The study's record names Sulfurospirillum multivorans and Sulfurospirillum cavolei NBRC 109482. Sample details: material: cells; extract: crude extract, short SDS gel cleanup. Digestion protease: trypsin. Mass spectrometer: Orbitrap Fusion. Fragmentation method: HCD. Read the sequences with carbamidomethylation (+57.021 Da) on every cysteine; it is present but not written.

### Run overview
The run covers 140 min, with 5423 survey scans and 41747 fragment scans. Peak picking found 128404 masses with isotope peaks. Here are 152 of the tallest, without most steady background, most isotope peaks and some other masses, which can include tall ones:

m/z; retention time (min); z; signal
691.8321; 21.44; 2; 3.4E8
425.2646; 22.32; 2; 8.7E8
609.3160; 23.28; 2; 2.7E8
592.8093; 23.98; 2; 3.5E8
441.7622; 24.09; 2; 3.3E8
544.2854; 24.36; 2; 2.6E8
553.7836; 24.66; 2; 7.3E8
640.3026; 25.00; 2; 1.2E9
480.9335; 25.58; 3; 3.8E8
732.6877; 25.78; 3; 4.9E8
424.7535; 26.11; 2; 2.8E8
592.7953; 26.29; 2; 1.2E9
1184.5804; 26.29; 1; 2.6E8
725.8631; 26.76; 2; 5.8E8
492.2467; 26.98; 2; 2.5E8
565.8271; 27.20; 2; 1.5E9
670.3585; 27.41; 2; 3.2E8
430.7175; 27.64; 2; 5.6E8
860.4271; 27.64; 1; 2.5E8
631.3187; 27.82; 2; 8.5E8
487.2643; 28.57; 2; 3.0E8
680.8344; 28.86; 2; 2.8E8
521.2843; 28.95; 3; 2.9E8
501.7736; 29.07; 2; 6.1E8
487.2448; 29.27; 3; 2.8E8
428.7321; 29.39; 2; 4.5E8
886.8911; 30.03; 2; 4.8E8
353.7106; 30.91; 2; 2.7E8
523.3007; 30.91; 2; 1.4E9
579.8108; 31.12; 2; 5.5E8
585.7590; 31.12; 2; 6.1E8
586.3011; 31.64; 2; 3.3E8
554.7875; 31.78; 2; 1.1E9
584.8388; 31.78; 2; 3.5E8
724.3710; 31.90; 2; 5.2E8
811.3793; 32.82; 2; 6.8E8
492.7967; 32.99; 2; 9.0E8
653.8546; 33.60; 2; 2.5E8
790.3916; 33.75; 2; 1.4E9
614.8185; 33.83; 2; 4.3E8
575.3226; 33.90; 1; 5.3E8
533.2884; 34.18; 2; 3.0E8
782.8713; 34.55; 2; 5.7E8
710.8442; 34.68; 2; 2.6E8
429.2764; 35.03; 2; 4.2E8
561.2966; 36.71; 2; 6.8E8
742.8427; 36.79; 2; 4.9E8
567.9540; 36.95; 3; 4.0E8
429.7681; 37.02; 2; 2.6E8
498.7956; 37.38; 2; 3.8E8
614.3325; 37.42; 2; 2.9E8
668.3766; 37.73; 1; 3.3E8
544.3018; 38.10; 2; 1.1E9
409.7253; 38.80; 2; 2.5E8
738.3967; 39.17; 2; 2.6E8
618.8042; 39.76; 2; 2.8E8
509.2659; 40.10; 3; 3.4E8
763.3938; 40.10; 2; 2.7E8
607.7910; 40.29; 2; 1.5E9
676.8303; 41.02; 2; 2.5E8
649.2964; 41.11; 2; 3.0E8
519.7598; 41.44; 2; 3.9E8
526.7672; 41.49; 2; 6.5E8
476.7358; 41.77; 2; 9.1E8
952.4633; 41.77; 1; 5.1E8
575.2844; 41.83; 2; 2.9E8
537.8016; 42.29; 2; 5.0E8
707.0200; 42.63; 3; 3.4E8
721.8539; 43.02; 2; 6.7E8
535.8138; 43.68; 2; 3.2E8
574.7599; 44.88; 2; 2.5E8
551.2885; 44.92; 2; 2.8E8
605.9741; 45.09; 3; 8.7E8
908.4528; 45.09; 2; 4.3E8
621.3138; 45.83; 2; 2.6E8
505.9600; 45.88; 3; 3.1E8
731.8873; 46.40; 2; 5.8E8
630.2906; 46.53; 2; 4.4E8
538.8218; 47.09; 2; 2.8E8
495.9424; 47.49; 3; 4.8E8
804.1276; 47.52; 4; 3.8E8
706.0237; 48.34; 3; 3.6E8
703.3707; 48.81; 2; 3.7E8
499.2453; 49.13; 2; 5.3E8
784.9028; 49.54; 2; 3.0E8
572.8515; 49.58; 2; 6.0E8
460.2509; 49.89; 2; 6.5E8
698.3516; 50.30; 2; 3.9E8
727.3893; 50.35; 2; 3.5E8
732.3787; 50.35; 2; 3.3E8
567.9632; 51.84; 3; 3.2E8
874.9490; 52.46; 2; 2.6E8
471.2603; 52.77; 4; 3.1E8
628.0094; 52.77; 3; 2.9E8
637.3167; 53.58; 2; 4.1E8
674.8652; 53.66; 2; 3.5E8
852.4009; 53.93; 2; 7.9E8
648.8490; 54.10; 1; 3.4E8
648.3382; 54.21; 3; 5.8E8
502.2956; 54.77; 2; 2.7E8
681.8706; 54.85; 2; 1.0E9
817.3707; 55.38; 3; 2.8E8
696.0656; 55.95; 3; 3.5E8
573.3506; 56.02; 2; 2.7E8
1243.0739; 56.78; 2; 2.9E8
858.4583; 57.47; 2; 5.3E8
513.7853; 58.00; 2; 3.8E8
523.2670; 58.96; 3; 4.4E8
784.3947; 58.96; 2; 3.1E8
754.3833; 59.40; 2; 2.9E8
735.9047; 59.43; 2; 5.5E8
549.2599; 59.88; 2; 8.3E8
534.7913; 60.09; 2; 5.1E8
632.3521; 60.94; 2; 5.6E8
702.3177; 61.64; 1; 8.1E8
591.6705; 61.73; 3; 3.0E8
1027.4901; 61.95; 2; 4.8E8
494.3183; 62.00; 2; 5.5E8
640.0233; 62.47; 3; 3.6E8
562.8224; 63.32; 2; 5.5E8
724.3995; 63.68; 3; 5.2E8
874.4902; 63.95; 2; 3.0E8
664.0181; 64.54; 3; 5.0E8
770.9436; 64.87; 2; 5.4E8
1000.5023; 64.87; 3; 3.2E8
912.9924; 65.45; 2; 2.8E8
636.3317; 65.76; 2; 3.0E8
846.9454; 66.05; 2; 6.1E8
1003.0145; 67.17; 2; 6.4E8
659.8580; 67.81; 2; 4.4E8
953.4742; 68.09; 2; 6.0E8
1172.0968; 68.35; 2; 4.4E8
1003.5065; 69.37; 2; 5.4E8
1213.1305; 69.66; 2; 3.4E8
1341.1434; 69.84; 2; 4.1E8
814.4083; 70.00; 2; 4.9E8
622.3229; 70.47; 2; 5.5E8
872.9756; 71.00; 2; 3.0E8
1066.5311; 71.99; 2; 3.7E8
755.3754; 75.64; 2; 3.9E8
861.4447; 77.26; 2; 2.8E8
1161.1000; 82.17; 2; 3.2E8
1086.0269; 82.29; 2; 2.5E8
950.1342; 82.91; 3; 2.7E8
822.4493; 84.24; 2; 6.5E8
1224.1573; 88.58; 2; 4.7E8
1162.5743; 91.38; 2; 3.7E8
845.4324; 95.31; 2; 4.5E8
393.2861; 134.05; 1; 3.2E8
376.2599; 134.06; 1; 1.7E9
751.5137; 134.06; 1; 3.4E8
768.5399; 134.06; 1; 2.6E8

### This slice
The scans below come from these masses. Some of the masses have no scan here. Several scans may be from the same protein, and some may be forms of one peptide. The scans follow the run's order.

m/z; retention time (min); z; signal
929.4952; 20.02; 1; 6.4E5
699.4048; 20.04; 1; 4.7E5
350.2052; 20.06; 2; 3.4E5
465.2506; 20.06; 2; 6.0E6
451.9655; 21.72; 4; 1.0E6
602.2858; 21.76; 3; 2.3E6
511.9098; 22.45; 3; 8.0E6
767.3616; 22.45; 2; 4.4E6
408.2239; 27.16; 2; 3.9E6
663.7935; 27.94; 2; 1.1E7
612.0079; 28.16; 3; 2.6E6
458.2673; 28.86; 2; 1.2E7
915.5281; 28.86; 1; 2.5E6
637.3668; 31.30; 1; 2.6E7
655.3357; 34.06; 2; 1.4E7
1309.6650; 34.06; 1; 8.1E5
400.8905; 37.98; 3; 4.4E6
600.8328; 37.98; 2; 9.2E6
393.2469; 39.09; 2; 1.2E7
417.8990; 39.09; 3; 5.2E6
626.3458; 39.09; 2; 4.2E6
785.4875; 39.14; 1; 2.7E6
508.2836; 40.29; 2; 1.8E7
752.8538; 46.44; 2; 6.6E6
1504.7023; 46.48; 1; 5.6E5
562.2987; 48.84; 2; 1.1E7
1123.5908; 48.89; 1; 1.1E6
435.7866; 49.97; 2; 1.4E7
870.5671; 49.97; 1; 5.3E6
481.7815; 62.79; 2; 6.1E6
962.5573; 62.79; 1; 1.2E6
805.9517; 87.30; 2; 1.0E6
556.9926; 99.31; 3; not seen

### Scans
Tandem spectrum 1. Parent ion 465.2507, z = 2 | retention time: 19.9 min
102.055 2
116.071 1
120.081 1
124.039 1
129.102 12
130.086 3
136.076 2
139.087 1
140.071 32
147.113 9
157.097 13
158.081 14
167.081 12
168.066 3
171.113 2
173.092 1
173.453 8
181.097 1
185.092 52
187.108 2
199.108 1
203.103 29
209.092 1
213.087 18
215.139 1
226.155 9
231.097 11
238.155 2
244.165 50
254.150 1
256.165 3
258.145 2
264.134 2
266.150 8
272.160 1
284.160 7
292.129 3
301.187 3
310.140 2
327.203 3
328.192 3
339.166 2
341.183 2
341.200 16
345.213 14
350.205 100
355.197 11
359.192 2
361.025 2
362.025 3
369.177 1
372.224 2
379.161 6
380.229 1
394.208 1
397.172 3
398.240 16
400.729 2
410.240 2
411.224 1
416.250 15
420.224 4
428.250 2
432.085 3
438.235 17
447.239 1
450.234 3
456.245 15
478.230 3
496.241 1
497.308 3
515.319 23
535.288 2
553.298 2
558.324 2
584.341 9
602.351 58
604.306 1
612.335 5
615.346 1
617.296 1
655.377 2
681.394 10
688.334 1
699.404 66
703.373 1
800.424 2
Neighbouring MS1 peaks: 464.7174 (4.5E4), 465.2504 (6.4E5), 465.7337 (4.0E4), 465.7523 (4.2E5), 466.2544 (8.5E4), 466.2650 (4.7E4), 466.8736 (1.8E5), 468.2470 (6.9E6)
Sequences that fit:
1) ETPSVATPK [0.99]
Marked peaks: 147.113: y1, 244.165: y2, 345.213: y3, 416.250: y4, 515.319: y5, 602.351: y6, 699.404: y7, 350.205: y7(2+), 400.729: y8(2+), 231.097: b2, 129.102: y1-18, 130.086: y1-17, 226.155: y2-18, 327.203: y3-18, 398.240: y4-18, 497.308: y5-18, 584.341: y6-18, 681.394: y7-18, 341.200: y7-18(2+), 213.087: b2-18, 310.140: b3-18, 397.172: b4-18, 496.241: b5-18, 102.055: a1, 203.103: a2, 456.245: parent-18(2+), 157.097: PS-28 internal, 167.081: PS-18 internal, 171.113: VA internal, 173.092: AT internal, 181.097: TP-18 internal, 185.092: PS internal, 187.108: SV internal, 199.108: TP internal, 254.150: VAT-18 internal, 258.145: SVA internal, 266.150: PSV-18 internal, 272.160: VAT internal, 284.160: PSV internal, 355.197: PSVA internal, 359.192: SVAT internal, 553.298: PSVATP internal

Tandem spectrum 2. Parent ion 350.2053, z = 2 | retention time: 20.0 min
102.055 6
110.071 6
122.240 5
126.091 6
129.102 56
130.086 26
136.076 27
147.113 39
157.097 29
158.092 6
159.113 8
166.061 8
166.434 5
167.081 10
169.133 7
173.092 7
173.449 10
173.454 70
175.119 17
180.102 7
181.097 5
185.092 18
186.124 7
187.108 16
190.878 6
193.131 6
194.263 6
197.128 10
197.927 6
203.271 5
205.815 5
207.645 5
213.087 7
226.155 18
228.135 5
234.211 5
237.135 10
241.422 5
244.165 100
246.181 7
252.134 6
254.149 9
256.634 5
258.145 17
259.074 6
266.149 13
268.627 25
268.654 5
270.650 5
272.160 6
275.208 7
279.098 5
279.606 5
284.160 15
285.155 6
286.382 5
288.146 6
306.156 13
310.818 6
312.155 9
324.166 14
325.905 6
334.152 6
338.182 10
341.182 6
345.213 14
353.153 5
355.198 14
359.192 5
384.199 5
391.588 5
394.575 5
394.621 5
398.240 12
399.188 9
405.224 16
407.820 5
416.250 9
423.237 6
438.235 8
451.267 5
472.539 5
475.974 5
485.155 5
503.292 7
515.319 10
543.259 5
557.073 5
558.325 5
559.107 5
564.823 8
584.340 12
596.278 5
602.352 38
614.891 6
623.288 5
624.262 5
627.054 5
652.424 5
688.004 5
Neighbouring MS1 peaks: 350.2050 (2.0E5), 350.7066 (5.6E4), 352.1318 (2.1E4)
Relative to scan 1, the neutral mass is about 230.09 Da lighter. The two peak together, so the shorter may have broken off the longer in the ion source. Shared peaks include that scan's y1, y2, y3, y4, y5 and y6.
Sequences that fit:
1) PSVATPK [0.99]
Marked peaks: 147.113: y1, 244.165: y2, 345.213: y3, 416.250: y4, 515.319: y5, 602.352: y6, 185.092: b2, 284.160: b3, 355.198: b4, 129.102: y1-18, 130.086: y1-17, 226.155: y2-18, 398.240: y4-18, 584.340: y6-18, 167.081: b2-18, 266.149: b3-18, 438.235: b5-18, 157.097: a2, 254.149: VAT-18 internal, 258.145: SVA internal, 272.160: VAT internal, 359.192: SVAT internal

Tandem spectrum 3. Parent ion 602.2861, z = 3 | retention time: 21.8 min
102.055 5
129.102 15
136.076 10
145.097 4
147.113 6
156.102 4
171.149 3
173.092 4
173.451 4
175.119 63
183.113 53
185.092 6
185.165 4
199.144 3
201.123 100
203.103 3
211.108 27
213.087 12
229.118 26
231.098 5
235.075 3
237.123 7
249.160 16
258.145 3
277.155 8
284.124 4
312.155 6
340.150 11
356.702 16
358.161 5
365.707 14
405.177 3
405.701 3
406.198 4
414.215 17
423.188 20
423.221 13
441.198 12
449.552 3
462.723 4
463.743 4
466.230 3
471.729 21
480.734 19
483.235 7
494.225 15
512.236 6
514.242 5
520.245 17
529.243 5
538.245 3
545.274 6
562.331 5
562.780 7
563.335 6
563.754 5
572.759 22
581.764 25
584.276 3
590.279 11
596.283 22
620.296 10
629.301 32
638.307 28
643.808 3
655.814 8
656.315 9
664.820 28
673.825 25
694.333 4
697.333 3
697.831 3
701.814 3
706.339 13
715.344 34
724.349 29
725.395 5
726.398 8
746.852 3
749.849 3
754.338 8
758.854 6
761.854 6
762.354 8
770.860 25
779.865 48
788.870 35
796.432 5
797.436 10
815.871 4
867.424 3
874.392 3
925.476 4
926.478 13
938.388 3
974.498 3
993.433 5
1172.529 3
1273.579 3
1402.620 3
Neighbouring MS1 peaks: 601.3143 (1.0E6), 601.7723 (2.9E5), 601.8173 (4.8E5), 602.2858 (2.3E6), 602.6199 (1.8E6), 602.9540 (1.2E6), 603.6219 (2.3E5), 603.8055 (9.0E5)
Sequences that fit:
1) EVETALSDDDQRRDR [0.99]
Marked peaks: 175.119: y1, 365.707: y5(2+), 423.221: y6(2+), 480.734: y7(2+), 538.245: y8(2+), 581.764: y9(2+), 638.307: y10(2+), 673.825: y11(2+), 724.349: y12(2+), 483.235: y12(3+), 788.870: y13(2+), 229.118: b2, 358.161: b3, 815.871: b14(2+), 356.702: y5-18(2+), 414.215: y6-18(2+), 471.729: y7-18(2+), 529.243: y8-18(2+), 572.759: y9-18(2+), 629.301: y10-18(2+), 664.820: y11-18(2+), 715.344: y12-18(2+), 779.865: y13-18(2+), 211.108: b2-18, 340.150: b3-18, 441.198: b4-18, 512.236: b5-18, 749.849: b13-17(2+), 102.055: a1, 201.123: a2, 596.283: parent-18(3+), 145.097: TA-28 internal, 173.092: TA internal, 203.103: ET-28 internal, 213.087: ET-18 internal, 231.098: ET internal

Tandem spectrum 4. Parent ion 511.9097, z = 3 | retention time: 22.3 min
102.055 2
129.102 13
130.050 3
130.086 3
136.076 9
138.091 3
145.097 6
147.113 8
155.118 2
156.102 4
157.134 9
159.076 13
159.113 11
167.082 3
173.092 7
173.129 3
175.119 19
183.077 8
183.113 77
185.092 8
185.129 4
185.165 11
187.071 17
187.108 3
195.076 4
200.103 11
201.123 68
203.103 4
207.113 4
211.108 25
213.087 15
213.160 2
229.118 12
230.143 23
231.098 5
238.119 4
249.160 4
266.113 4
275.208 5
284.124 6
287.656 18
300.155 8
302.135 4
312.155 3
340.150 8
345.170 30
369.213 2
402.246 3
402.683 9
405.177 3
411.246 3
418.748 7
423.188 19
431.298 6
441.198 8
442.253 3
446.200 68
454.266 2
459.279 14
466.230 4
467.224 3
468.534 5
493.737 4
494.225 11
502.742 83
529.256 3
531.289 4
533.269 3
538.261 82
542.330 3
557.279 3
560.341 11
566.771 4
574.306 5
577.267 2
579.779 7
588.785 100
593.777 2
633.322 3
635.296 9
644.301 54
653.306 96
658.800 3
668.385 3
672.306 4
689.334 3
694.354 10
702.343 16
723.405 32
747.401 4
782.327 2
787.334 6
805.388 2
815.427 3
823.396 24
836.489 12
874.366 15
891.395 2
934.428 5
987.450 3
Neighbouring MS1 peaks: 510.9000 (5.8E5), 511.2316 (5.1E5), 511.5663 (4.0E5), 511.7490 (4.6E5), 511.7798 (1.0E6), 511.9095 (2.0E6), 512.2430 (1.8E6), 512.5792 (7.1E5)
Relative to scan 3, the neutral mass is about 271.13 Da lighter. The peaks in common include scan 3's b2 and y1. Shifted by that mass, divided by the ion's charge: scan 3's y5(2+) to 230.143 (y3(2+) here), y6(2+) to 287.656 (y4(2+) here), y7(2+) to 345.170 (y5(2+) here), y8(2+) to 402.683 (y6(2+) here), y9(2+) to 446.200 (y7(2+) here).
Sequences that fit:
1) EVETALSDDDQRR [0.99]
Marked peaks: 175.119: y1, 459.279: y3, 230.143: y3(2+), 574.306: y4, 287.656: y4(2+), 689.334: y5, 345.170: y5(2+), 402.683: y6(2+), 891.395: y7, 446.200: y7(2+), 502.742: y8(2+), 538.261: y9(2+), 588.785: y10(2+), 653.306: y11(2+), 229.118: b2, 442.253: y3-17, 557.279: y4-17, 672.306: y5-17, 787.334: y6-17, 874.366: y7-17, 987.450: y8-17, 493.737: y8-18(2+), 494.225: y8-17(2+), 529.256: y9-18(2+), 579.779: y10-18(2+), 644.301: y11-18(2+), 211.108: b2-18, 340.150: b3-18, 441.198: b4-18, 102.055: a1, 201.123: a2, 145.097: TA-28 internal, 157.134: AL-28 internal, 173.092: TA internal, 185.129: AL internal, 203.103: ET-28 internal, 213.087: ET-18 internal, 231.098: ET internal, 284.124: ETA-18 internal, 302.135: ETA internal

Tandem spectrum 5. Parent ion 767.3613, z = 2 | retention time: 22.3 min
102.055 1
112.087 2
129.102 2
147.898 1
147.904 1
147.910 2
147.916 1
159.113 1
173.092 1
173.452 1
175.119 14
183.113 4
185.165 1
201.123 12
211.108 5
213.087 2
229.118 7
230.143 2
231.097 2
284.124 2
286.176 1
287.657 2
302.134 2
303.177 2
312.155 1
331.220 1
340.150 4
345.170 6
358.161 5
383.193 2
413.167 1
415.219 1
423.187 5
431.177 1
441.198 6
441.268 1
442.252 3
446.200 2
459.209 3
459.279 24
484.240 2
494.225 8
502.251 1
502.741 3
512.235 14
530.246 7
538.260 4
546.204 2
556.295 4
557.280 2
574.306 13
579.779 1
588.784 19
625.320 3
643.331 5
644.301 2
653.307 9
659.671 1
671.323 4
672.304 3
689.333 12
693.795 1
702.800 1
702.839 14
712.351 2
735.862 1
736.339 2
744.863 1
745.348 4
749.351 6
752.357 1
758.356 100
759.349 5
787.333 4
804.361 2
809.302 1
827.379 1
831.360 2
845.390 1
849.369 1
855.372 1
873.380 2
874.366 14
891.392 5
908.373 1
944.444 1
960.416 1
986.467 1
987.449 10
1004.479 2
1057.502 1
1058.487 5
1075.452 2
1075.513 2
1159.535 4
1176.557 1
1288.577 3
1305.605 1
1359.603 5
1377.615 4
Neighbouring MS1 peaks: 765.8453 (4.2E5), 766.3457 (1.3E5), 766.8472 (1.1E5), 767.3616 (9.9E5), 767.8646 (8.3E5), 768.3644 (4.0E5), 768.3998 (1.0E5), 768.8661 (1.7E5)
Same neutral mass as scan 4, in a different charge state and at about the same time. Recurring here: scan 4's y4, y5, y7, y7(2+), y8(2+), y9(2+), y10(2+) and y11(2+).
Sequences that fit:
1) EVETALSDDDQRR [0.99]
Marked peaks: 175.119: y1, 331.220: y2, 459.279: y3, 574.306: y4, 689.333: y5, 804.361: y6, 891.392: y7, 446.200: y7(2+), 1004.479: y8, 502.741: y8(2+), 1075.513: y9, 538.260: y9(2+), 1176.557: y10, 588.784: y10(2+), 1305.605: y11, 653.307: y11(2+), 702.839: y12(2+), 229.118: b2, 358.161: b3, 459.209: b4, 530.246: b5, 643.331: b6, 845.390: b8, 960.416: b9, 1075.452: b10, 1359.603: b12, 441.268: y3-18, 442.252: y3-17, 556.295: y4-18, 557.280: y4-17, 671.323: y5-18, 672.304: y5-17, 787.333: y6-17, 873.380: y7-18, 874.366: y7-17, 986.467: y8-18, 987.449: y8-17, 494.225: y8-17(2+), 1057.502: y9-18, 1058.487: y9-17, 1159.535: y10-17, 579.779: y10-18(2+), 1288.577: y11-17, 644.301: y11-18(2+), 211.108: b2-18, 340.150: b3-18, 441.198: b4-18, 512.235: b5-18, 625.320: b6-18, 712.351: b7-18, 827.379: b8-18, 102.055: a1, 201.123: a2, 502.251: a5, 758.356: parent-18(2+), 173.092: TA internal, 213.087: ET-18 internal, 231.097: ET internal, 284.124: ETA-18 internal, 286.176: TAL internal, 302.134: ETA internal, 415.219: ETAL internal, 431.177: LSDD internal, 112.087: R-17 immonium

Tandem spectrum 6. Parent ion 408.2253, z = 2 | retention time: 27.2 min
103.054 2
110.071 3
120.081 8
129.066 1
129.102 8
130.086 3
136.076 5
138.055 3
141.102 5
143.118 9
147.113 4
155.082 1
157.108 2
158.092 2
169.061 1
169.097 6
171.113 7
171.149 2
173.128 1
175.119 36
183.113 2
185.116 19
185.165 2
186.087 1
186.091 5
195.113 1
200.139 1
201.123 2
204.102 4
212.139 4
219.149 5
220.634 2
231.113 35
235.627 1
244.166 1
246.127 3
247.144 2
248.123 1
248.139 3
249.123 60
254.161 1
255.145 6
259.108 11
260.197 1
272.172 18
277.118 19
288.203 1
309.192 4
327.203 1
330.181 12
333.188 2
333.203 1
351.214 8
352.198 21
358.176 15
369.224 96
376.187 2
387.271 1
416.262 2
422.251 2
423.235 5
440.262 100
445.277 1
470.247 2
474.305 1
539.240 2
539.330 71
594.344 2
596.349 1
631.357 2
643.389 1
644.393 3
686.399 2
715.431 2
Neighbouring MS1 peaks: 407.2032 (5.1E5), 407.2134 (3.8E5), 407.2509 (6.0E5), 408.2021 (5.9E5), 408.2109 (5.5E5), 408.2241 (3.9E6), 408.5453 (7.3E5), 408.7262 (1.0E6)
Sequences that fit:
1) EFVAPPR [0.99]
Marked peaks: 175.119: y1, 272.172: y2, 369.224: y3, 440.262: y4, 220.634: y4(2+), 539.330: y5, 686.399: y6, 277.118: b2, 376.187: b3, 157.108: y1-18, 158.092: y1-17, 254.161: y2-18, 255.145: y2-17, 351.214: y3-18, 352.198: y3-17, 422.251: y4-18, 423.235: y4-17, 259.108: b2-18, 358.176: b3-18, 249.123: a2, 141.102: AP-28 internal, 143.118: VA-28 internal, 169.097: AP internal, 171.113: VA internal, 195.113: PP internal, 219.149: FV-28 internal, 247.144: FV internal, 120.081: F immonium

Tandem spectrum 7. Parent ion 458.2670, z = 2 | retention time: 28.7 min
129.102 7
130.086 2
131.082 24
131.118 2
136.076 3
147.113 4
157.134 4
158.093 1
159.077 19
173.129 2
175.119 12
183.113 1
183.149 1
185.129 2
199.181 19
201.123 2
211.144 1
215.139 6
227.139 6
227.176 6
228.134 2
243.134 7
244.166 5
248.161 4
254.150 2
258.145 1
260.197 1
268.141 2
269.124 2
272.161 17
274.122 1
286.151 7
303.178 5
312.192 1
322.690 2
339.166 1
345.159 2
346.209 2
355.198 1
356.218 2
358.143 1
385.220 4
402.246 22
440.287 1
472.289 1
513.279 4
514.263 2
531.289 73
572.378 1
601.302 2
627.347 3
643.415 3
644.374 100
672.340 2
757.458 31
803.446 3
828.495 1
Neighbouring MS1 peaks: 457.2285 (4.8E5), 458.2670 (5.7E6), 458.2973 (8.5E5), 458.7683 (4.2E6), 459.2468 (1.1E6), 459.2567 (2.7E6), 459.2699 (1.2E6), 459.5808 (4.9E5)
Sequences that fit:
1) SAIIEVQR [0.99]
Marked peaks: 175.119: y1, 303.178: y2, 402.246: y3, 531.289: y4, 644.374: y5, 322.690: y5(2+), 757.458: y6, 828.495: y7, 159.077: b2, 272.161: b3, 158.093: y1-17, 286.151: y2-17, 385.220: y3-17, 513.279: y4-18, 514.263: y4-17, 627.347: y5-17, 254.150: b3-18, 131.082: a2, 244.166: a3, 157.134: AI-28 internal, 185.129: AI internal, 199.181: II-28 internal, 215.139: IE-28 internal, 227.176: II internal, 228.134: VQ internal, 243.134: IE internal, 356.218: IIE internal
Looks chimeric with: ICAIIAQK, 2+, precursor 458.77. Ions: 147.113: y1, 274.122: b2, 345.159: b3, 346.209: y3, 572.378: y5, 643.415: y6, 803.446: y7

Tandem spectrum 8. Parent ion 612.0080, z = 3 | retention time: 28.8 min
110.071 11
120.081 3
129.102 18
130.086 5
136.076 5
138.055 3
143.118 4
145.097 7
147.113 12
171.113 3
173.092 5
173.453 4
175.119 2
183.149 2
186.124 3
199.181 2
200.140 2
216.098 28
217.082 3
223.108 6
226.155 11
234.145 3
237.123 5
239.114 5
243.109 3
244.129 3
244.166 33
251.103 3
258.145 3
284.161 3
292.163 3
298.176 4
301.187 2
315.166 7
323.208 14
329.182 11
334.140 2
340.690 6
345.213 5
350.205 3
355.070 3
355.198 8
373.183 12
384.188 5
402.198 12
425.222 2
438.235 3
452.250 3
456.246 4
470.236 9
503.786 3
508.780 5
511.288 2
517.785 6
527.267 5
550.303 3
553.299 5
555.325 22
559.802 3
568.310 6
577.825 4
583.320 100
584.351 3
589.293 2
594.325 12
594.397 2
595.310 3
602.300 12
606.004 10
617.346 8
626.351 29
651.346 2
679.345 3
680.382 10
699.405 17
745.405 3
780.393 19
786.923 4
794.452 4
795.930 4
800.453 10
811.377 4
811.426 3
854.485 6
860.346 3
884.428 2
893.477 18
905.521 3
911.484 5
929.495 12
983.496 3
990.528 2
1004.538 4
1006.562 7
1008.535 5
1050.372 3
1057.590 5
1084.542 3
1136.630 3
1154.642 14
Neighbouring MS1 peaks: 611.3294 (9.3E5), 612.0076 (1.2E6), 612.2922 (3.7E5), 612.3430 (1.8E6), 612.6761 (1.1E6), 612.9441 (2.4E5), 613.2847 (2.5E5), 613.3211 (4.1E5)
Compared with scan 1, this peptide measures about 904.52 Da heavier. Recurring here: scan 1's y1, y2, y3, y7 and y7(2+).
Sequences that fit:
1) RSEPLPPKETPSVATPK [0.99]
Marked peaks: 147.113: y1, 244.166: y2, 345.213: y3, 699.405: y7, 350.205: y7(2+), 800.453: y8, 929.495: y9, 1057.590: y10, 1154.642: y11, 577.825: y11(2+), 626.351: y12(2+), 373.183: b3, 470.236: b4, 583.320: b5, 292.163: b5(2+), 340.690: b6(2+), 905.521: b8, 517.785: b9(2+), 568.310: b10(2+), 745.405: b14(2+), 795.930: b15(2+), 129.102: y1-18, 130.086: y1-17, 226.155: y2-18, 911.484: y9-18, 456.246: y9-18(2+), 1136.630: y11-18, 617.346: y12-18(2+), 508.780: b9-18(2+), 651.346: b12-18(2+), 786.923: b15-18(2+), 555.325: a5, 606.004: parent-18(3+), 143.118: VA-28 internal, 145.097: AT-28 internal, 171.113: VA internal, 173.092: AT internal, 217.082: SE internal, 258.145: KE internal, 284.161: PSV internal, 323.208: PPK internal, 355.198: PKE internal, 452.250: PPKE internal, 553.299: PPKET internal

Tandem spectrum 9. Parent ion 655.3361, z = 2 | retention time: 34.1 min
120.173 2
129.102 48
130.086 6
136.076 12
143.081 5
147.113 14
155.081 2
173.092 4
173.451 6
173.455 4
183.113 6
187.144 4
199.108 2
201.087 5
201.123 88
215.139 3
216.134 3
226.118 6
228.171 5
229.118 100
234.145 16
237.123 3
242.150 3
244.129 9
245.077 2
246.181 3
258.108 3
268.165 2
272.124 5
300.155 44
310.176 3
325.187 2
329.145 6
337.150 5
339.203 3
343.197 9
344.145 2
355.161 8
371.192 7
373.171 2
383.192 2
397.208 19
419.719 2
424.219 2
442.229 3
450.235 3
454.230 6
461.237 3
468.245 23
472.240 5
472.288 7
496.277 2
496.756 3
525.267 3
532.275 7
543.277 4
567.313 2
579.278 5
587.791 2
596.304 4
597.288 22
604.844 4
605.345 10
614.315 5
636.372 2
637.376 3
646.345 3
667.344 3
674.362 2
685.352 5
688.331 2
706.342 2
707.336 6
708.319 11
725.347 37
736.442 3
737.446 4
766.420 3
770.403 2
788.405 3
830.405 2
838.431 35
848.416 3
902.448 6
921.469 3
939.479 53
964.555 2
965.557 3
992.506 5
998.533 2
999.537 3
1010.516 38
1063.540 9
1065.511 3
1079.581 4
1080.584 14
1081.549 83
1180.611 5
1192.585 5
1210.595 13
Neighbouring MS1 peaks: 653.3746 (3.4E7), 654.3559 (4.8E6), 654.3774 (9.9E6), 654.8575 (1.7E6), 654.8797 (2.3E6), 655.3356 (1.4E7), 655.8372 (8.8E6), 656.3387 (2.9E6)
Sequences that fit:
1) VEAATLQEAYSK [0.99]
Marked peaks: 147.113: y1, 234.145: y2, 397.208: y3, 468.245: y4, 597.288: y5, 725.347: y6, 838.431: y7, 419.719: y7(2+), 939.479: y8, 1010.516: y9, 1081.549: y10, 1210.595: y11, 229.118: b2, 300.155: b3, 371.192: b4, 472.240: b5, 129.102: y1-18, 130.086: y1-17, 216.134: y2-18, 450.235: y4-18, 579.278: y5-18, 707.336: y6-18, 708.319: y6-17, 921.469: y8-18, 461.237: y8-18(2+), 992.506: y9-18, 496.756: y9-18(2+), 1063.540: y10-18, 532.275: y10-18(2+), 1192.585: y11-18, 454.230: b5-18, 567.313: b6-18, 201.123: a2, 343.197: a4, 143.081: AA internal, 155.081: AT-18 internal, 173.092: AT internal, 187.144: TL-28 internal, 201.087: EA internal, 215.139: TL internal, 226.118: AAT-18 internal, 242.150: LQ internal, 244.129: AAT internal, 258.108: QE internal, 272.124: EAA internal, 329.145: QEA internal, 373.171: EAAT internal, 442.229: LQEA internal, 136.076: Y immonium

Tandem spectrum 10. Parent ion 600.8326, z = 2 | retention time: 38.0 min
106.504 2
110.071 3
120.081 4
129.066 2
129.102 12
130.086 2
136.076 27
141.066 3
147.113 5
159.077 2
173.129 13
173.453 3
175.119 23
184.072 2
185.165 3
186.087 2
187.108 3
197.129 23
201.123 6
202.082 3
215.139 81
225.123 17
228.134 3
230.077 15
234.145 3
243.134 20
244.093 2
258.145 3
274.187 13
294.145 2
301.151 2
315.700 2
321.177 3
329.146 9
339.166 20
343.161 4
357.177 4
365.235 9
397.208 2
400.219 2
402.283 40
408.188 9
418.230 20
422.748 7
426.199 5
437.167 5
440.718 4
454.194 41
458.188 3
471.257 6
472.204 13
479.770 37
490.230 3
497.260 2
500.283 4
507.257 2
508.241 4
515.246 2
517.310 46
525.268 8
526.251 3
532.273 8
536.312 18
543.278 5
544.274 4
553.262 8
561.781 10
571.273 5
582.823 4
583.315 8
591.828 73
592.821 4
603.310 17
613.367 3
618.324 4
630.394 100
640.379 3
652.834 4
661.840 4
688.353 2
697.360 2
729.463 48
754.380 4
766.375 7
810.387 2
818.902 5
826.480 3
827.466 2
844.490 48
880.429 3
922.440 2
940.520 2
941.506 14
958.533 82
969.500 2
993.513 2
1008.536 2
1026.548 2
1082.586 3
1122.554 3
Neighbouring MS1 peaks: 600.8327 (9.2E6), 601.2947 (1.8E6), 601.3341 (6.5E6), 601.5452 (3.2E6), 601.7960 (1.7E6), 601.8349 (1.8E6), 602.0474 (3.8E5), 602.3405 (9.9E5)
Sequences that fit:
1) ELNDVIDKVR [0.99]
Marked peaks: 175.119: y1, 274.187: y2, 402.283: y3, 517.310: y4, 630.394: y5, 315.700: y5(2+), 729.463: y6, 365.235: y6(2+), 844.490: y7, 422.748: y7(2+), 958.533: y8, 479.770: y8(2+), 536.312: y9(2+), 243.134: b2, 357.177: b3, 472.204: b4, 571.273: b5, 1026.548: b9, 500.283: y4-17, 613.367: y5-17, 826.480: y7-18, 827.466: y7-17, 940.520: y8-18, 941.506: y8-17, 471.257: y8-17(2+), 225.123: b2-18, 339.166: b3-18, 454.194: b4-18, 553.262: b5-18, 1008.536: b9-18, 215.139: a2, 543.278: a5, 591.828: parent-18(2+), 202.082: ND-28 internal, 228.134: LN internal, 230.077: ND internal, 329.146: NDV internal, 343.161: LND internal
Looks chimeric with: SLGENKNHIEISANEYANPSSK, 4+, precursor 601.30. Ions: 147.113: y1, 201.123: b2, 234.145: y2, 258.145: b3, 321.177: y3, 418.230: y4, 532.273: y5, 603.310: y6, 766.375: y7, 880.429: b8, 993.513: b9, 1122.554: b10

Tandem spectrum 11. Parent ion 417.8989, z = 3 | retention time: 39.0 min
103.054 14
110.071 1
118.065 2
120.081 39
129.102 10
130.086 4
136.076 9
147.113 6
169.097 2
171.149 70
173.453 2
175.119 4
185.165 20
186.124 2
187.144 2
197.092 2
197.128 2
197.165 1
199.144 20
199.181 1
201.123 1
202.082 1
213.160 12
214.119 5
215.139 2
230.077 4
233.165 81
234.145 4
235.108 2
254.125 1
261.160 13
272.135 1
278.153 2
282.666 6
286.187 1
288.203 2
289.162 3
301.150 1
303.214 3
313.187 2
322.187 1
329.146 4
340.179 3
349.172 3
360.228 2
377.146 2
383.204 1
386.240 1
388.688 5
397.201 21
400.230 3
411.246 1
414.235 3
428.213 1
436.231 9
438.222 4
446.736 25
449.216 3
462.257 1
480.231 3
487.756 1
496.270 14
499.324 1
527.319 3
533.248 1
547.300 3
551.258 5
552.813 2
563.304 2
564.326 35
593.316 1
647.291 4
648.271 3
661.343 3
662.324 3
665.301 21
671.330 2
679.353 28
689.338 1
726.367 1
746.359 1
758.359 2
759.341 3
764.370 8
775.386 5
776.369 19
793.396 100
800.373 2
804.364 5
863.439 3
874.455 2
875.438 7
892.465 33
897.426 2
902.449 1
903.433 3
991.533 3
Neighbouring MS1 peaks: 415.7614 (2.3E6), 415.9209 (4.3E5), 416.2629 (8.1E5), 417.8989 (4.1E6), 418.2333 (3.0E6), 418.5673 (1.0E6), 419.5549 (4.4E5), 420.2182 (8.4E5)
Sequences that fit:
1) FIVVNDFNRK [0.99]
Marked peaks: 147.113: y1, 303.214: y2, 564.326: y4, 282.666: y4(2+), 679.353: y5, 340.179: y5(2+), 793.396: y6, 397.201: y6(2+), 892.465: y7, 446.736: y7(2+), 991.533: y8, 496.270: y8(2+), 552.813: y9(2+), 261.160: b2, 360.228: b3, 129.102: y1-18, 130.086: y1-17, 286.187: y2-17, 400.230: y3-17, 547.300: y4-17, 661.343: y5-18, 662.324: y5-17, 775.386: y6-18, 776.369: y6-17, 388.688: y6-17(2+), 874.455: y7-18, 875.438: y7-17, 438.222: y7-17(2+), 487.756: y8-17(2+), 233.165: a2, 171.149: VV-28 internal, 185.165: IV-28 internal, 186.124: VN-28 internal, 199.144: VV internal, 202.082: ND-28 internal, 213.160: IV internal, 214.119: VN internal, 230.077: ND internal, 313.187: VVN internal, 329.146: VND internal, 377.146: NDF internal, 428.213: VVND internal, 533.248: DFNR internal, 120.081: F immonium

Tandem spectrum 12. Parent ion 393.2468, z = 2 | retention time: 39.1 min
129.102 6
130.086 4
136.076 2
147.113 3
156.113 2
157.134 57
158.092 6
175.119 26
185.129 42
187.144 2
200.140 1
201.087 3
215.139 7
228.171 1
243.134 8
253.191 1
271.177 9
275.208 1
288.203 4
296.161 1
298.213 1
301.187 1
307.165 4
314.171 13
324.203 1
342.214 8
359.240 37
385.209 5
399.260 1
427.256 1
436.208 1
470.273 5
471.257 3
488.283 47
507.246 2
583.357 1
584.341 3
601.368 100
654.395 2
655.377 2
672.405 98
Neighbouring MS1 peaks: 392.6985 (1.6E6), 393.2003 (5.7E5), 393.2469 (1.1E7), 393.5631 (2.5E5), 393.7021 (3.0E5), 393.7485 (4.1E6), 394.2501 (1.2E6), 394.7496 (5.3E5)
Sequences that fit:
1) IALEALR [0.99]
Marked peaks: 175.119: y1, 288.203: y2, 359.240: y3, 488.283: y4, 601.368: y5, 301.187: y5(2+), 672.405: y6, 185.129: b2, 298.213: b3, 427.256: b4, 158.092: y1-17, 271.177: y2-17, 342.214: y3-17, 470.273: y4-18, 471.257: y4-17, 583.357: y5-18, 584.341: y5-17, 654.395: y6-18, 655.377: y6-17, 157.134: a2, 399.260: a4, 201.087: EA internal, 215.139: LE-28 internal, 243.134: LE internal, 296.161: ALE-18 internal, 314.171: ALE internal, 385.209: ALEA internal

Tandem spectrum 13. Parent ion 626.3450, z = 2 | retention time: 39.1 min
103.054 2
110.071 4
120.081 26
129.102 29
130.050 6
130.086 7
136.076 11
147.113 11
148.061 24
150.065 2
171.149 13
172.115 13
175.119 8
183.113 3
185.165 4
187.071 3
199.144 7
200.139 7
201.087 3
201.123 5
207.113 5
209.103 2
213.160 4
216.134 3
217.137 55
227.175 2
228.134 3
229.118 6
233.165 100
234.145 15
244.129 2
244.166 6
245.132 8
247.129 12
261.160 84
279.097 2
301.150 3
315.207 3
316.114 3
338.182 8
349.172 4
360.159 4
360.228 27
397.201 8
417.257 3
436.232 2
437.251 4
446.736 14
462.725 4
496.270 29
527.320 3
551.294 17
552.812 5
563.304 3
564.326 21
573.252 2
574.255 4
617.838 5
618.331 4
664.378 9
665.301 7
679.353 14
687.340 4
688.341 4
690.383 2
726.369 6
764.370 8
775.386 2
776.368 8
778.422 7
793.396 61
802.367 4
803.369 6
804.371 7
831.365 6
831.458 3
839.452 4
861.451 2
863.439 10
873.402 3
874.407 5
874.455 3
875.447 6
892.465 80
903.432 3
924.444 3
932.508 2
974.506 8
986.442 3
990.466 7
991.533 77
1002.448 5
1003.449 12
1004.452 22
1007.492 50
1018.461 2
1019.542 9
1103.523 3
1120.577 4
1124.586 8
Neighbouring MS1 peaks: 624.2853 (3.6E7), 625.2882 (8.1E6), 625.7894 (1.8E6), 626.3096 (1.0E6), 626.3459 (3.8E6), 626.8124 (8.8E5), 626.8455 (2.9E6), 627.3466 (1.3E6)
The same neutral mass as scan 11, at another charge and at about the same time. The peaks in common include that scan's y5, y6, y6(2+), y7, y7(2+), y8, y8(2+) and y9(2+).
Sequences that fit:
1) FIVVNDFNRK [0.99]
Marked peaks: 147.113: y1, 417.257: y3, 564.326: y4, 679.353: y5, 793.396: y6, 397.201: y6(2+), 892.465: y7, 446.736: y7(2+), 991.533: y8, 496.270: y8(2+), 552.812: y9(2+), 261.160: b2, 360.228: b3, 129.102: y1-18, 130.086: y1-17, 775.386: y6-18, 776.368: y6-17, 874.455: y7-18, 974.506: y8-17, 233.165: a2, 617.838: parent-17(2+), 171.149: VV-28 internal, 185.165: IV-28 internal, 199.144: VV internal, 213.160: IV internal, 120.081: F immonium

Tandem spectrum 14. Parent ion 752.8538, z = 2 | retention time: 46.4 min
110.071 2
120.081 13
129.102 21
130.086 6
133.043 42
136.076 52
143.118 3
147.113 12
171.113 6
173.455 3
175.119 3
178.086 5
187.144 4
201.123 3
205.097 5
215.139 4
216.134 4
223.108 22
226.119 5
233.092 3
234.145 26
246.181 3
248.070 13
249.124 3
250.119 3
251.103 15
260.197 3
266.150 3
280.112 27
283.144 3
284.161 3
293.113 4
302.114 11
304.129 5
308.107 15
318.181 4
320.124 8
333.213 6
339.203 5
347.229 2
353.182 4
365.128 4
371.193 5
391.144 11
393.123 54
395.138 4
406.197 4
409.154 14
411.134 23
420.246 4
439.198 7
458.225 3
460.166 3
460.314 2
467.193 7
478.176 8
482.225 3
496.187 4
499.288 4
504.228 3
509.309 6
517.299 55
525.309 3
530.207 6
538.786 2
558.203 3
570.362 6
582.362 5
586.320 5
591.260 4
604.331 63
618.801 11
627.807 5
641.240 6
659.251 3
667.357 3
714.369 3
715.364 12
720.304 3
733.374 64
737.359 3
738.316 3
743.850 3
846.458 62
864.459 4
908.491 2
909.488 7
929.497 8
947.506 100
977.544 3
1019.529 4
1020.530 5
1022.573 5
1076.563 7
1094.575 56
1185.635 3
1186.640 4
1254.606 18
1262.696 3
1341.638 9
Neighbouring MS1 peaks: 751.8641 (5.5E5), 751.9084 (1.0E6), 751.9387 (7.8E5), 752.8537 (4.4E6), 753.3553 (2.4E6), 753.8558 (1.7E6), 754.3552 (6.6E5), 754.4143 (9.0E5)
Sequences that fit:
1) YSCFTLESPSVSK [0.99]
Marked peaks: 147.113: y1, 234.145: y2, 333.213: y3, 420.246: y4, 517.299: y5, 604.331: y6, 733.374: y7, 846.458: y8, 947.506: y9, 1094.575: y10, 1254.606: y11, 627.807: y11(2+), 1341.638: y12, 251.103: b2, 411.134: b3, 558.203: b4, 659.251: b5, 129.102: y1-18, 130.086: y1-17, 216.134: y2-18, 499.288: y5-18, 586.320: y6-18, 715.364: y7-18, 929.497: y9-18, 1076.563: y10-18, 538.786: y10-18(2+), 618.801: y11-18(2+), 233.092: b2-18, 393.123: b3-18, 641.240: b5-18, 223.108: a2, 530.207: a4, 743.850: parent-18(2+), 187.144: TL-28 internal, 215.139: TL internal, 248.070: SC internal, 249.124: FT internal, 266.150: PSV-18 internal, 280.112: CF-28 internal, 284.161: PSV internal, 308.107: CF internal, 371.193: SPSV internal, 391.144: CFT-18 internal, 395.138: SCF internal, 409.154: CFT internal, 496.187: SCFT internal, 120.081: F immonium, 133.043: C(cam) immonium, 136.076: Y immonium

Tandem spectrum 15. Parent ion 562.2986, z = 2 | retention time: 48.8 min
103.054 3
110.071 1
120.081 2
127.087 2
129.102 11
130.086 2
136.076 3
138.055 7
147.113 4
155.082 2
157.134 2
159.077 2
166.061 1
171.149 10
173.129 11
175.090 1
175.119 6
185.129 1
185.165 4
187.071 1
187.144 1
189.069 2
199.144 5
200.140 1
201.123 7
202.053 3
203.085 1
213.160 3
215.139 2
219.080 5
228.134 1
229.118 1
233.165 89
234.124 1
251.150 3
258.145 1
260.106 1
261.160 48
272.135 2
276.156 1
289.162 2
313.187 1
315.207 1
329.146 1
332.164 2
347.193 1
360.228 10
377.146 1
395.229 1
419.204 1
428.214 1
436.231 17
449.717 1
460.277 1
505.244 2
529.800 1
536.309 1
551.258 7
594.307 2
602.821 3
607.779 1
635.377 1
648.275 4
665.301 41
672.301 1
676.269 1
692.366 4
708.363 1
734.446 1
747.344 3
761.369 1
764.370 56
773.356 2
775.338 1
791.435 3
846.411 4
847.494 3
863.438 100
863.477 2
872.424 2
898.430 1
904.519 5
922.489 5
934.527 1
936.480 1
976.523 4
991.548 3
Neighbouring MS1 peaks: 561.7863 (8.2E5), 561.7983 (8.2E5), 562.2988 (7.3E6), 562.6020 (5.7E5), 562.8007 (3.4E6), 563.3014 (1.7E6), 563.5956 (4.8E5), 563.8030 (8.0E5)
Relative to scan 11, the neutral mass is about 128.09 Da lighter. Shared peaks include that scan's b2 and b3. Moved by the same mass: scan 11's y2 to 175.119 (y1 here), y4 to 436.231 (y3 here), y5 to 551.258 (y4 here), y6 to 665.301 (y5 here), y7 to 764.370 (y6 here).
Sequences that fit:
1) FIVVNDFNR [0.99]
Marked peaks: 175.119: y1, 289.162: y2, 436.231: y3, 551.258: y4, 665.301: y5, 764.370: y6, 863.438: y7, 976.523: y8, 261.160: b2, 360.228: b3, 272.135: y2-17, 419.204: y3-17, 648.275: y5-17, 747.344: y6-17, 846.411: y7-17, 233.165: a2, 171.149: VV-28 internal, 185.165: IV-28 internal, 199.144: VV internal, 213.160: IV internal, 313.187: VVN internal, 329.146: VND internal, 377.146: NDF internal, 428.214: VVND internal, 120.081: F immonium

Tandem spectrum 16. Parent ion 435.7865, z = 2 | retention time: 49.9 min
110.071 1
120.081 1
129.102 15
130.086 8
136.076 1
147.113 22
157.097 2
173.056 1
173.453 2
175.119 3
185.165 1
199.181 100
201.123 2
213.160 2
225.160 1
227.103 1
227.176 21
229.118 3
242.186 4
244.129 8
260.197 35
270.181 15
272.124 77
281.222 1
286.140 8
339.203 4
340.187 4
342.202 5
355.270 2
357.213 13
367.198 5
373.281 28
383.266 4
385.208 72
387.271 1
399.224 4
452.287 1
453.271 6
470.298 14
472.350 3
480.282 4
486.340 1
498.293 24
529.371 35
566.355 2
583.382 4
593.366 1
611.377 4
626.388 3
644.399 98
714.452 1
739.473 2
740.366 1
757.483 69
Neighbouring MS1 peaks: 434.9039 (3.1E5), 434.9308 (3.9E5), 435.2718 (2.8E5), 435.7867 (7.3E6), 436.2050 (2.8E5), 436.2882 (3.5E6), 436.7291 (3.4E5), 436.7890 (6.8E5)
Sequences that fit:
1) ILDGVLIK [0.99]
Marked peaks: 147.113: y1, 260.197: y2, 373.281: y3, 472.350: y4, 529.371: y5, 644.399: y6, 757.483: y7, 227.176: b2, 342.202: b3, 399.224: b4, 498.293: b5, 611.377: b6, 129.102: y1-18, 130.086: y1-17, 242.186: y2-18, 355.270: y3-18, 626.388: y6-18, 739.473: y7-18, 480.282: b5-18, 593.366: b6-18, 199.181: a2, 470.298: a5, 583.382: a6, 157.097: GV internal, 173.056: DG internal, 185.165: VL-28 internal, 201.123: LD-28 internal, 213.160: VL internal, 229.118: LD internal, 270.181: GVL internal, 272.124: DGV internal, 286.140: LDG internal, 383.266: GVLI internal, 385.208: LDGV internal

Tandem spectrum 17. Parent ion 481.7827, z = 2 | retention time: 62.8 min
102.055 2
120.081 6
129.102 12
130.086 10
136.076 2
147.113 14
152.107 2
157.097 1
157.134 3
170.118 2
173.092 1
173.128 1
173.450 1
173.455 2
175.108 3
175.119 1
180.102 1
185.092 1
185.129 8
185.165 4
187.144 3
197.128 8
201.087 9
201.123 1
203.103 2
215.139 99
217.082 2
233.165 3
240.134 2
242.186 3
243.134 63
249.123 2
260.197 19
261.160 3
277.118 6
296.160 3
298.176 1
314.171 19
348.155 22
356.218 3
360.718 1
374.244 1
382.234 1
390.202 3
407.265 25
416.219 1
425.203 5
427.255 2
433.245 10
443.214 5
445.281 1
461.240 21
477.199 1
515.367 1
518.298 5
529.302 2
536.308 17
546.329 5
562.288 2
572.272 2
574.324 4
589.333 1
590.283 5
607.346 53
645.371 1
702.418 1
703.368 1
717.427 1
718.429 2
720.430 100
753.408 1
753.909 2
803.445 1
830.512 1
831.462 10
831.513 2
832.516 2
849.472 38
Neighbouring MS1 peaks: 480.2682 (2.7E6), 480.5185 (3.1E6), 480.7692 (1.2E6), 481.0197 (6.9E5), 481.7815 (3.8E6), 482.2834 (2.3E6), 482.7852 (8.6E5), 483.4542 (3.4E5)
Sequences that fit:
1) LEIAEFLK [0.99]
Marked peaks: 147.113: y1, 260.197: y2, 407.265: y3, 536.308: y4, 607.346: y5, 720.430: y6, 360.718: y6(2+), 849.472: y7, 243.134: b2, 356.218: b3, 427.255: b4, 703.368: b6, 129.102: y1-18, 130.086: y1-17, 242.186: y2-18, 518.298: y4-18, 589.333: y5-18, 702.418: y6-18, 831.462: y7-18, 215.139: a2, 157.134: IA-28 internal, 173.092: AE-28 internal, 185.129: IA internal, 201.087: AE internal, 233.165: FL-28 internal, 249.123: EF-28 internal, 261.160: FL internal, 277.118: EF internal, 296.160: EIA-18 internal, 314.171: EIA internal, 348.155: AEF internal, 390.202: EFL internal, 443.214: EIAE internal, 461.240: IAEF internal, 102.055: E immonium, 120.081: F immonium

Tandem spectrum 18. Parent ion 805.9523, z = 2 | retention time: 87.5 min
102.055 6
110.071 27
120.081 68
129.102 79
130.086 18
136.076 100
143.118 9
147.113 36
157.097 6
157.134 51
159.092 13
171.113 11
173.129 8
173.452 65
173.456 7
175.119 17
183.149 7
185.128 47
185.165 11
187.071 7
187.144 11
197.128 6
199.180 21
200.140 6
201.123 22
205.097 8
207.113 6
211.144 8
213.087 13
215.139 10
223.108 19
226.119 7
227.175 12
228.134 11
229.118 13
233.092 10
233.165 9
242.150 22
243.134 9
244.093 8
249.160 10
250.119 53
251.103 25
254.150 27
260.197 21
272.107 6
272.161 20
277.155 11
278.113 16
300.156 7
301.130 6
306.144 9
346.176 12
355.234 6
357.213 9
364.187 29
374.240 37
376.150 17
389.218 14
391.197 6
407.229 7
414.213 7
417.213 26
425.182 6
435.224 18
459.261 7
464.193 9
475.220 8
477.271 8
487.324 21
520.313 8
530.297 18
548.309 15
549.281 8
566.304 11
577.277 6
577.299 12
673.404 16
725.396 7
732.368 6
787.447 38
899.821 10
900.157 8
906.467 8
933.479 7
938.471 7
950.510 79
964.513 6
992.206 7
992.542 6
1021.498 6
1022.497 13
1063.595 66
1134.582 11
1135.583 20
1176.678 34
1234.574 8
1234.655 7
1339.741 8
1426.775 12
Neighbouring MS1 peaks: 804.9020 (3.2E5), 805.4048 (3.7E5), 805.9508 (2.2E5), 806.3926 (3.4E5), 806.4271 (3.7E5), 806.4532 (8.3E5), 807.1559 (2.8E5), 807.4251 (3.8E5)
Sequences that fit:
1) ALSYLLYNWINLK [0.99]
Marked peaks: 147.113: y1, 260.197: y2, 374.240: y3, 487.324: y4, 673.404: y5, 787.447: y6, 950.510: y7, 1063.595: y8, 1176.678: y9, 1339.741: y10, 1426.775: y11, 185.128: b2, 272.161: b3, 435.224: b4, 548.309: b5, 129.102: y1-18, 130.086: y1-17, 357.213: y3-17, 933.479: y7-17, 254.150: b3-18, 417.213: b4-18, 530.297: b5-18, 157.134: a2, 407.229: a4, 520.313: a5, 173.129: LS-28 internal, 199.180: LL-28 internal, 200.140: IN-28 internal, 201.123: LS internal, 223.108: SY-28 internal, 227.175: LL internal, 228.134: IN internal, 233.092: SY-18 internal, 249.160: YL-28 internal, 250.119: YN-28 internal, 251.103: SY internal, 277.155: YL internal, 278.113: YN internal, 301.130: NW internal, 346.176: LSY-18 internal, 364.187: LSY internal, 391.197: LYN internal, 414.213: NWI internal, 464.193: YNW internal, 477.271: LSYL internal, 577.277: LYNW internal, 136.076: Y immonium, 159.092: W immonium

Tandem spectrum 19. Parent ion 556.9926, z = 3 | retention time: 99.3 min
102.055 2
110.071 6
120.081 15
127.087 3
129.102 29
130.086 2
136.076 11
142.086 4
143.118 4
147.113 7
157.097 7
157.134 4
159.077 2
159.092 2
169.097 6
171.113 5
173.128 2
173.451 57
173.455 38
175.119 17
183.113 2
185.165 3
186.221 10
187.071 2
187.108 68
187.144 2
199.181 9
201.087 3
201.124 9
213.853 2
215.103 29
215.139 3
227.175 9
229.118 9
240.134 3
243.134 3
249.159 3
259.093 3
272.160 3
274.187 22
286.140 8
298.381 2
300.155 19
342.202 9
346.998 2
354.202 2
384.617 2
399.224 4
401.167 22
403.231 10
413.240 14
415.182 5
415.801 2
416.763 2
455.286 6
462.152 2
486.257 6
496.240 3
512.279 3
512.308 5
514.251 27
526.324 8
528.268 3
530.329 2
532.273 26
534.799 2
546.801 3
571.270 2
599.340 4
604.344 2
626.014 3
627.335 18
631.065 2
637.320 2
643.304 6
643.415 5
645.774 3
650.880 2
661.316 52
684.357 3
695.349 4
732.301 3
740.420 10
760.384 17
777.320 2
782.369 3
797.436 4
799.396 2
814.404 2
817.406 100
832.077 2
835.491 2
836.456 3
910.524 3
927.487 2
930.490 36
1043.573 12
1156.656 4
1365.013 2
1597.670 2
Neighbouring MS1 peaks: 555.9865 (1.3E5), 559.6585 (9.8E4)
Sequences that fit:
1) ELNDVIDKVRVQIK [0.35]
Marked peaks: 147.113: y1, 643.415: y5, 243.134: b2, 571.270: b5, 684.357: b6, 799.396: b7, 927.487: b8, 129.102: y1-18, 130.086: y1-17, 782.369: b7-17, 102.055: a1, 215.139: a2

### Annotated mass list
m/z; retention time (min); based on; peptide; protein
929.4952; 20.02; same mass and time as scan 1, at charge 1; ETPSVATPK; RNA-binding domain-containing protein (A0AA86E035)
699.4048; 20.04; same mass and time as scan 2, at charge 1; PSVATPK; RNA-binding domain-containing protein (A0AA86E035)
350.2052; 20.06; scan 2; PSVATPK; RNA-binding domain-containing protein (A0AA86E035)
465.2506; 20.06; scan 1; ETPSVATPK; RNA-binding domain-containing protein (A0AA86E035)
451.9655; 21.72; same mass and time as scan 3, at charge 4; EVETALSDDDQRRDR; RNA-binding domain-containing protein (A0AA86E035)
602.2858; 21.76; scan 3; EVETALSDDDQRRDR; RNA-binding domain-containing protein (A0AA86E035)
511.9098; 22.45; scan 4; EVETALSDDDQRR; RNA-binding domain-containing protein (A0AA86E035)
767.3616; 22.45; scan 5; EVETALSDDDQRR; RNA-binding domain-containing protein (A0AA86E035)
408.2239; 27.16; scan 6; EFVAPPR; RNA-binding domain-containing protein (A0AA86E035)
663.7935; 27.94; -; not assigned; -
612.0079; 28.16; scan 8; RSEPLPPKETPSVATPK; RNA-binding domain-containing protein (A0AA86E035)
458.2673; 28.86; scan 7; SAIIEVQR; RNA-binding domain-containing protein (A0AA86E035)
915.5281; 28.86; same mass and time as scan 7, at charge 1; SAIIEVQR; RNA-binding domain-containing protein (A0AA86E035)
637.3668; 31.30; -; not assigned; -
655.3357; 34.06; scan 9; VEAATLQEAYSK; RNA-binding domain-containing protein (A0AA86E035)
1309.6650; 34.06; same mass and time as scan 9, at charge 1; VEAATLQEAYSK; RNA-binding domain-containing protein (A0AA86E035)
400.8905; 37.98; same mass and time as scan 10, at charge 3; ELNDVIDKVR; RNA-binding domain-containing protein (A0AA86E035)
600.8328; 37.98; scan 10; ELNDVIDKVR; RNA-binding domain-containing protein (A0AA86E035)
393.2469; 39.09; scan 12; IALEALR; RNA-binding domain-containing protein (A0AA86E035)
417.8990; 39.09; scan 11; FIVVNDFNRK; RNA-binding domain-containing protein (A0AA86E035)
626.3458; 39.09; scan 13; FIVVNDFNRK; RNA-binding domain-containing protein (A0AA86E035)
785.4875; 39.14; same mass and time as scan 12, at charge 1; IALEALR; RNA-binding domain-containing protein (A0AA86E035)
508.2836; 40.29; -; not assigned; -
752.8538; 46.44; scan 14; YSCFTLESPSVSK; RNA-binding domain-containing protein (A0AA86E035)
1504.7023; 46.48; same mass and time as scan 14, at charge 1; YSCFTLESPSVSK; RNA-binding domain-containing protein (A0AA86E035)
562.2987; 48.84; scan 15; FIVVNDFNR; RNA-binding domain-containing protein (A0AA86E035)
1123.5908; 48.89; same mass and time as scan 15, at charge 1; FIVVNDFNR; RNA-binding domain-containing protein (A0AA86E035)
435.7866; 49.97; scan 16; ILDGVLIK; RNA-binding domain-containing protein (A0AA86E035)
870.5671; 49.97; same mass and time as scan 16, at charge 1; ILDGVLIK; RNA-binding domain-containing protein (A0AA86E035)
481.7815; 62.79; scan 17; LEIAEFLK; RNA-binding domain-containing protein (A0AA86E035)
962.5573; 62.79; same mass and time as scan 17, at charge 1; LEIAEFLK; RNA-binding domain-containing protein (A0AA86E035)
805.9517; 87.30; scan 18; ALSYLLYNWINLK; RNA-binding domain-containing protein (A0AA86E035)
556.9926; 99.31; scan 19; ELNDVIDKVRVQIK (only a guess); RNA-binding domain-containing protein (A0AA86E035), if the peptide is right

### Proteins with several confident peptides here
- Scans 1, 2, 3, 4, 5, 6, 7, 8, 9, 10, 11, 12, 13, 14, 15, 16, 17 and 18: 16 peptides of RNA-binding domain-containing protein (SMUL_1975, A0AA86E035). These scans cover residues 4-15, 46-53, 67-73, 79-93, 119-135, 170-179, 188-200, 228-240, 247-254, 281-295 and 314-323 of its 325 residues. Scan 19 may belong here too.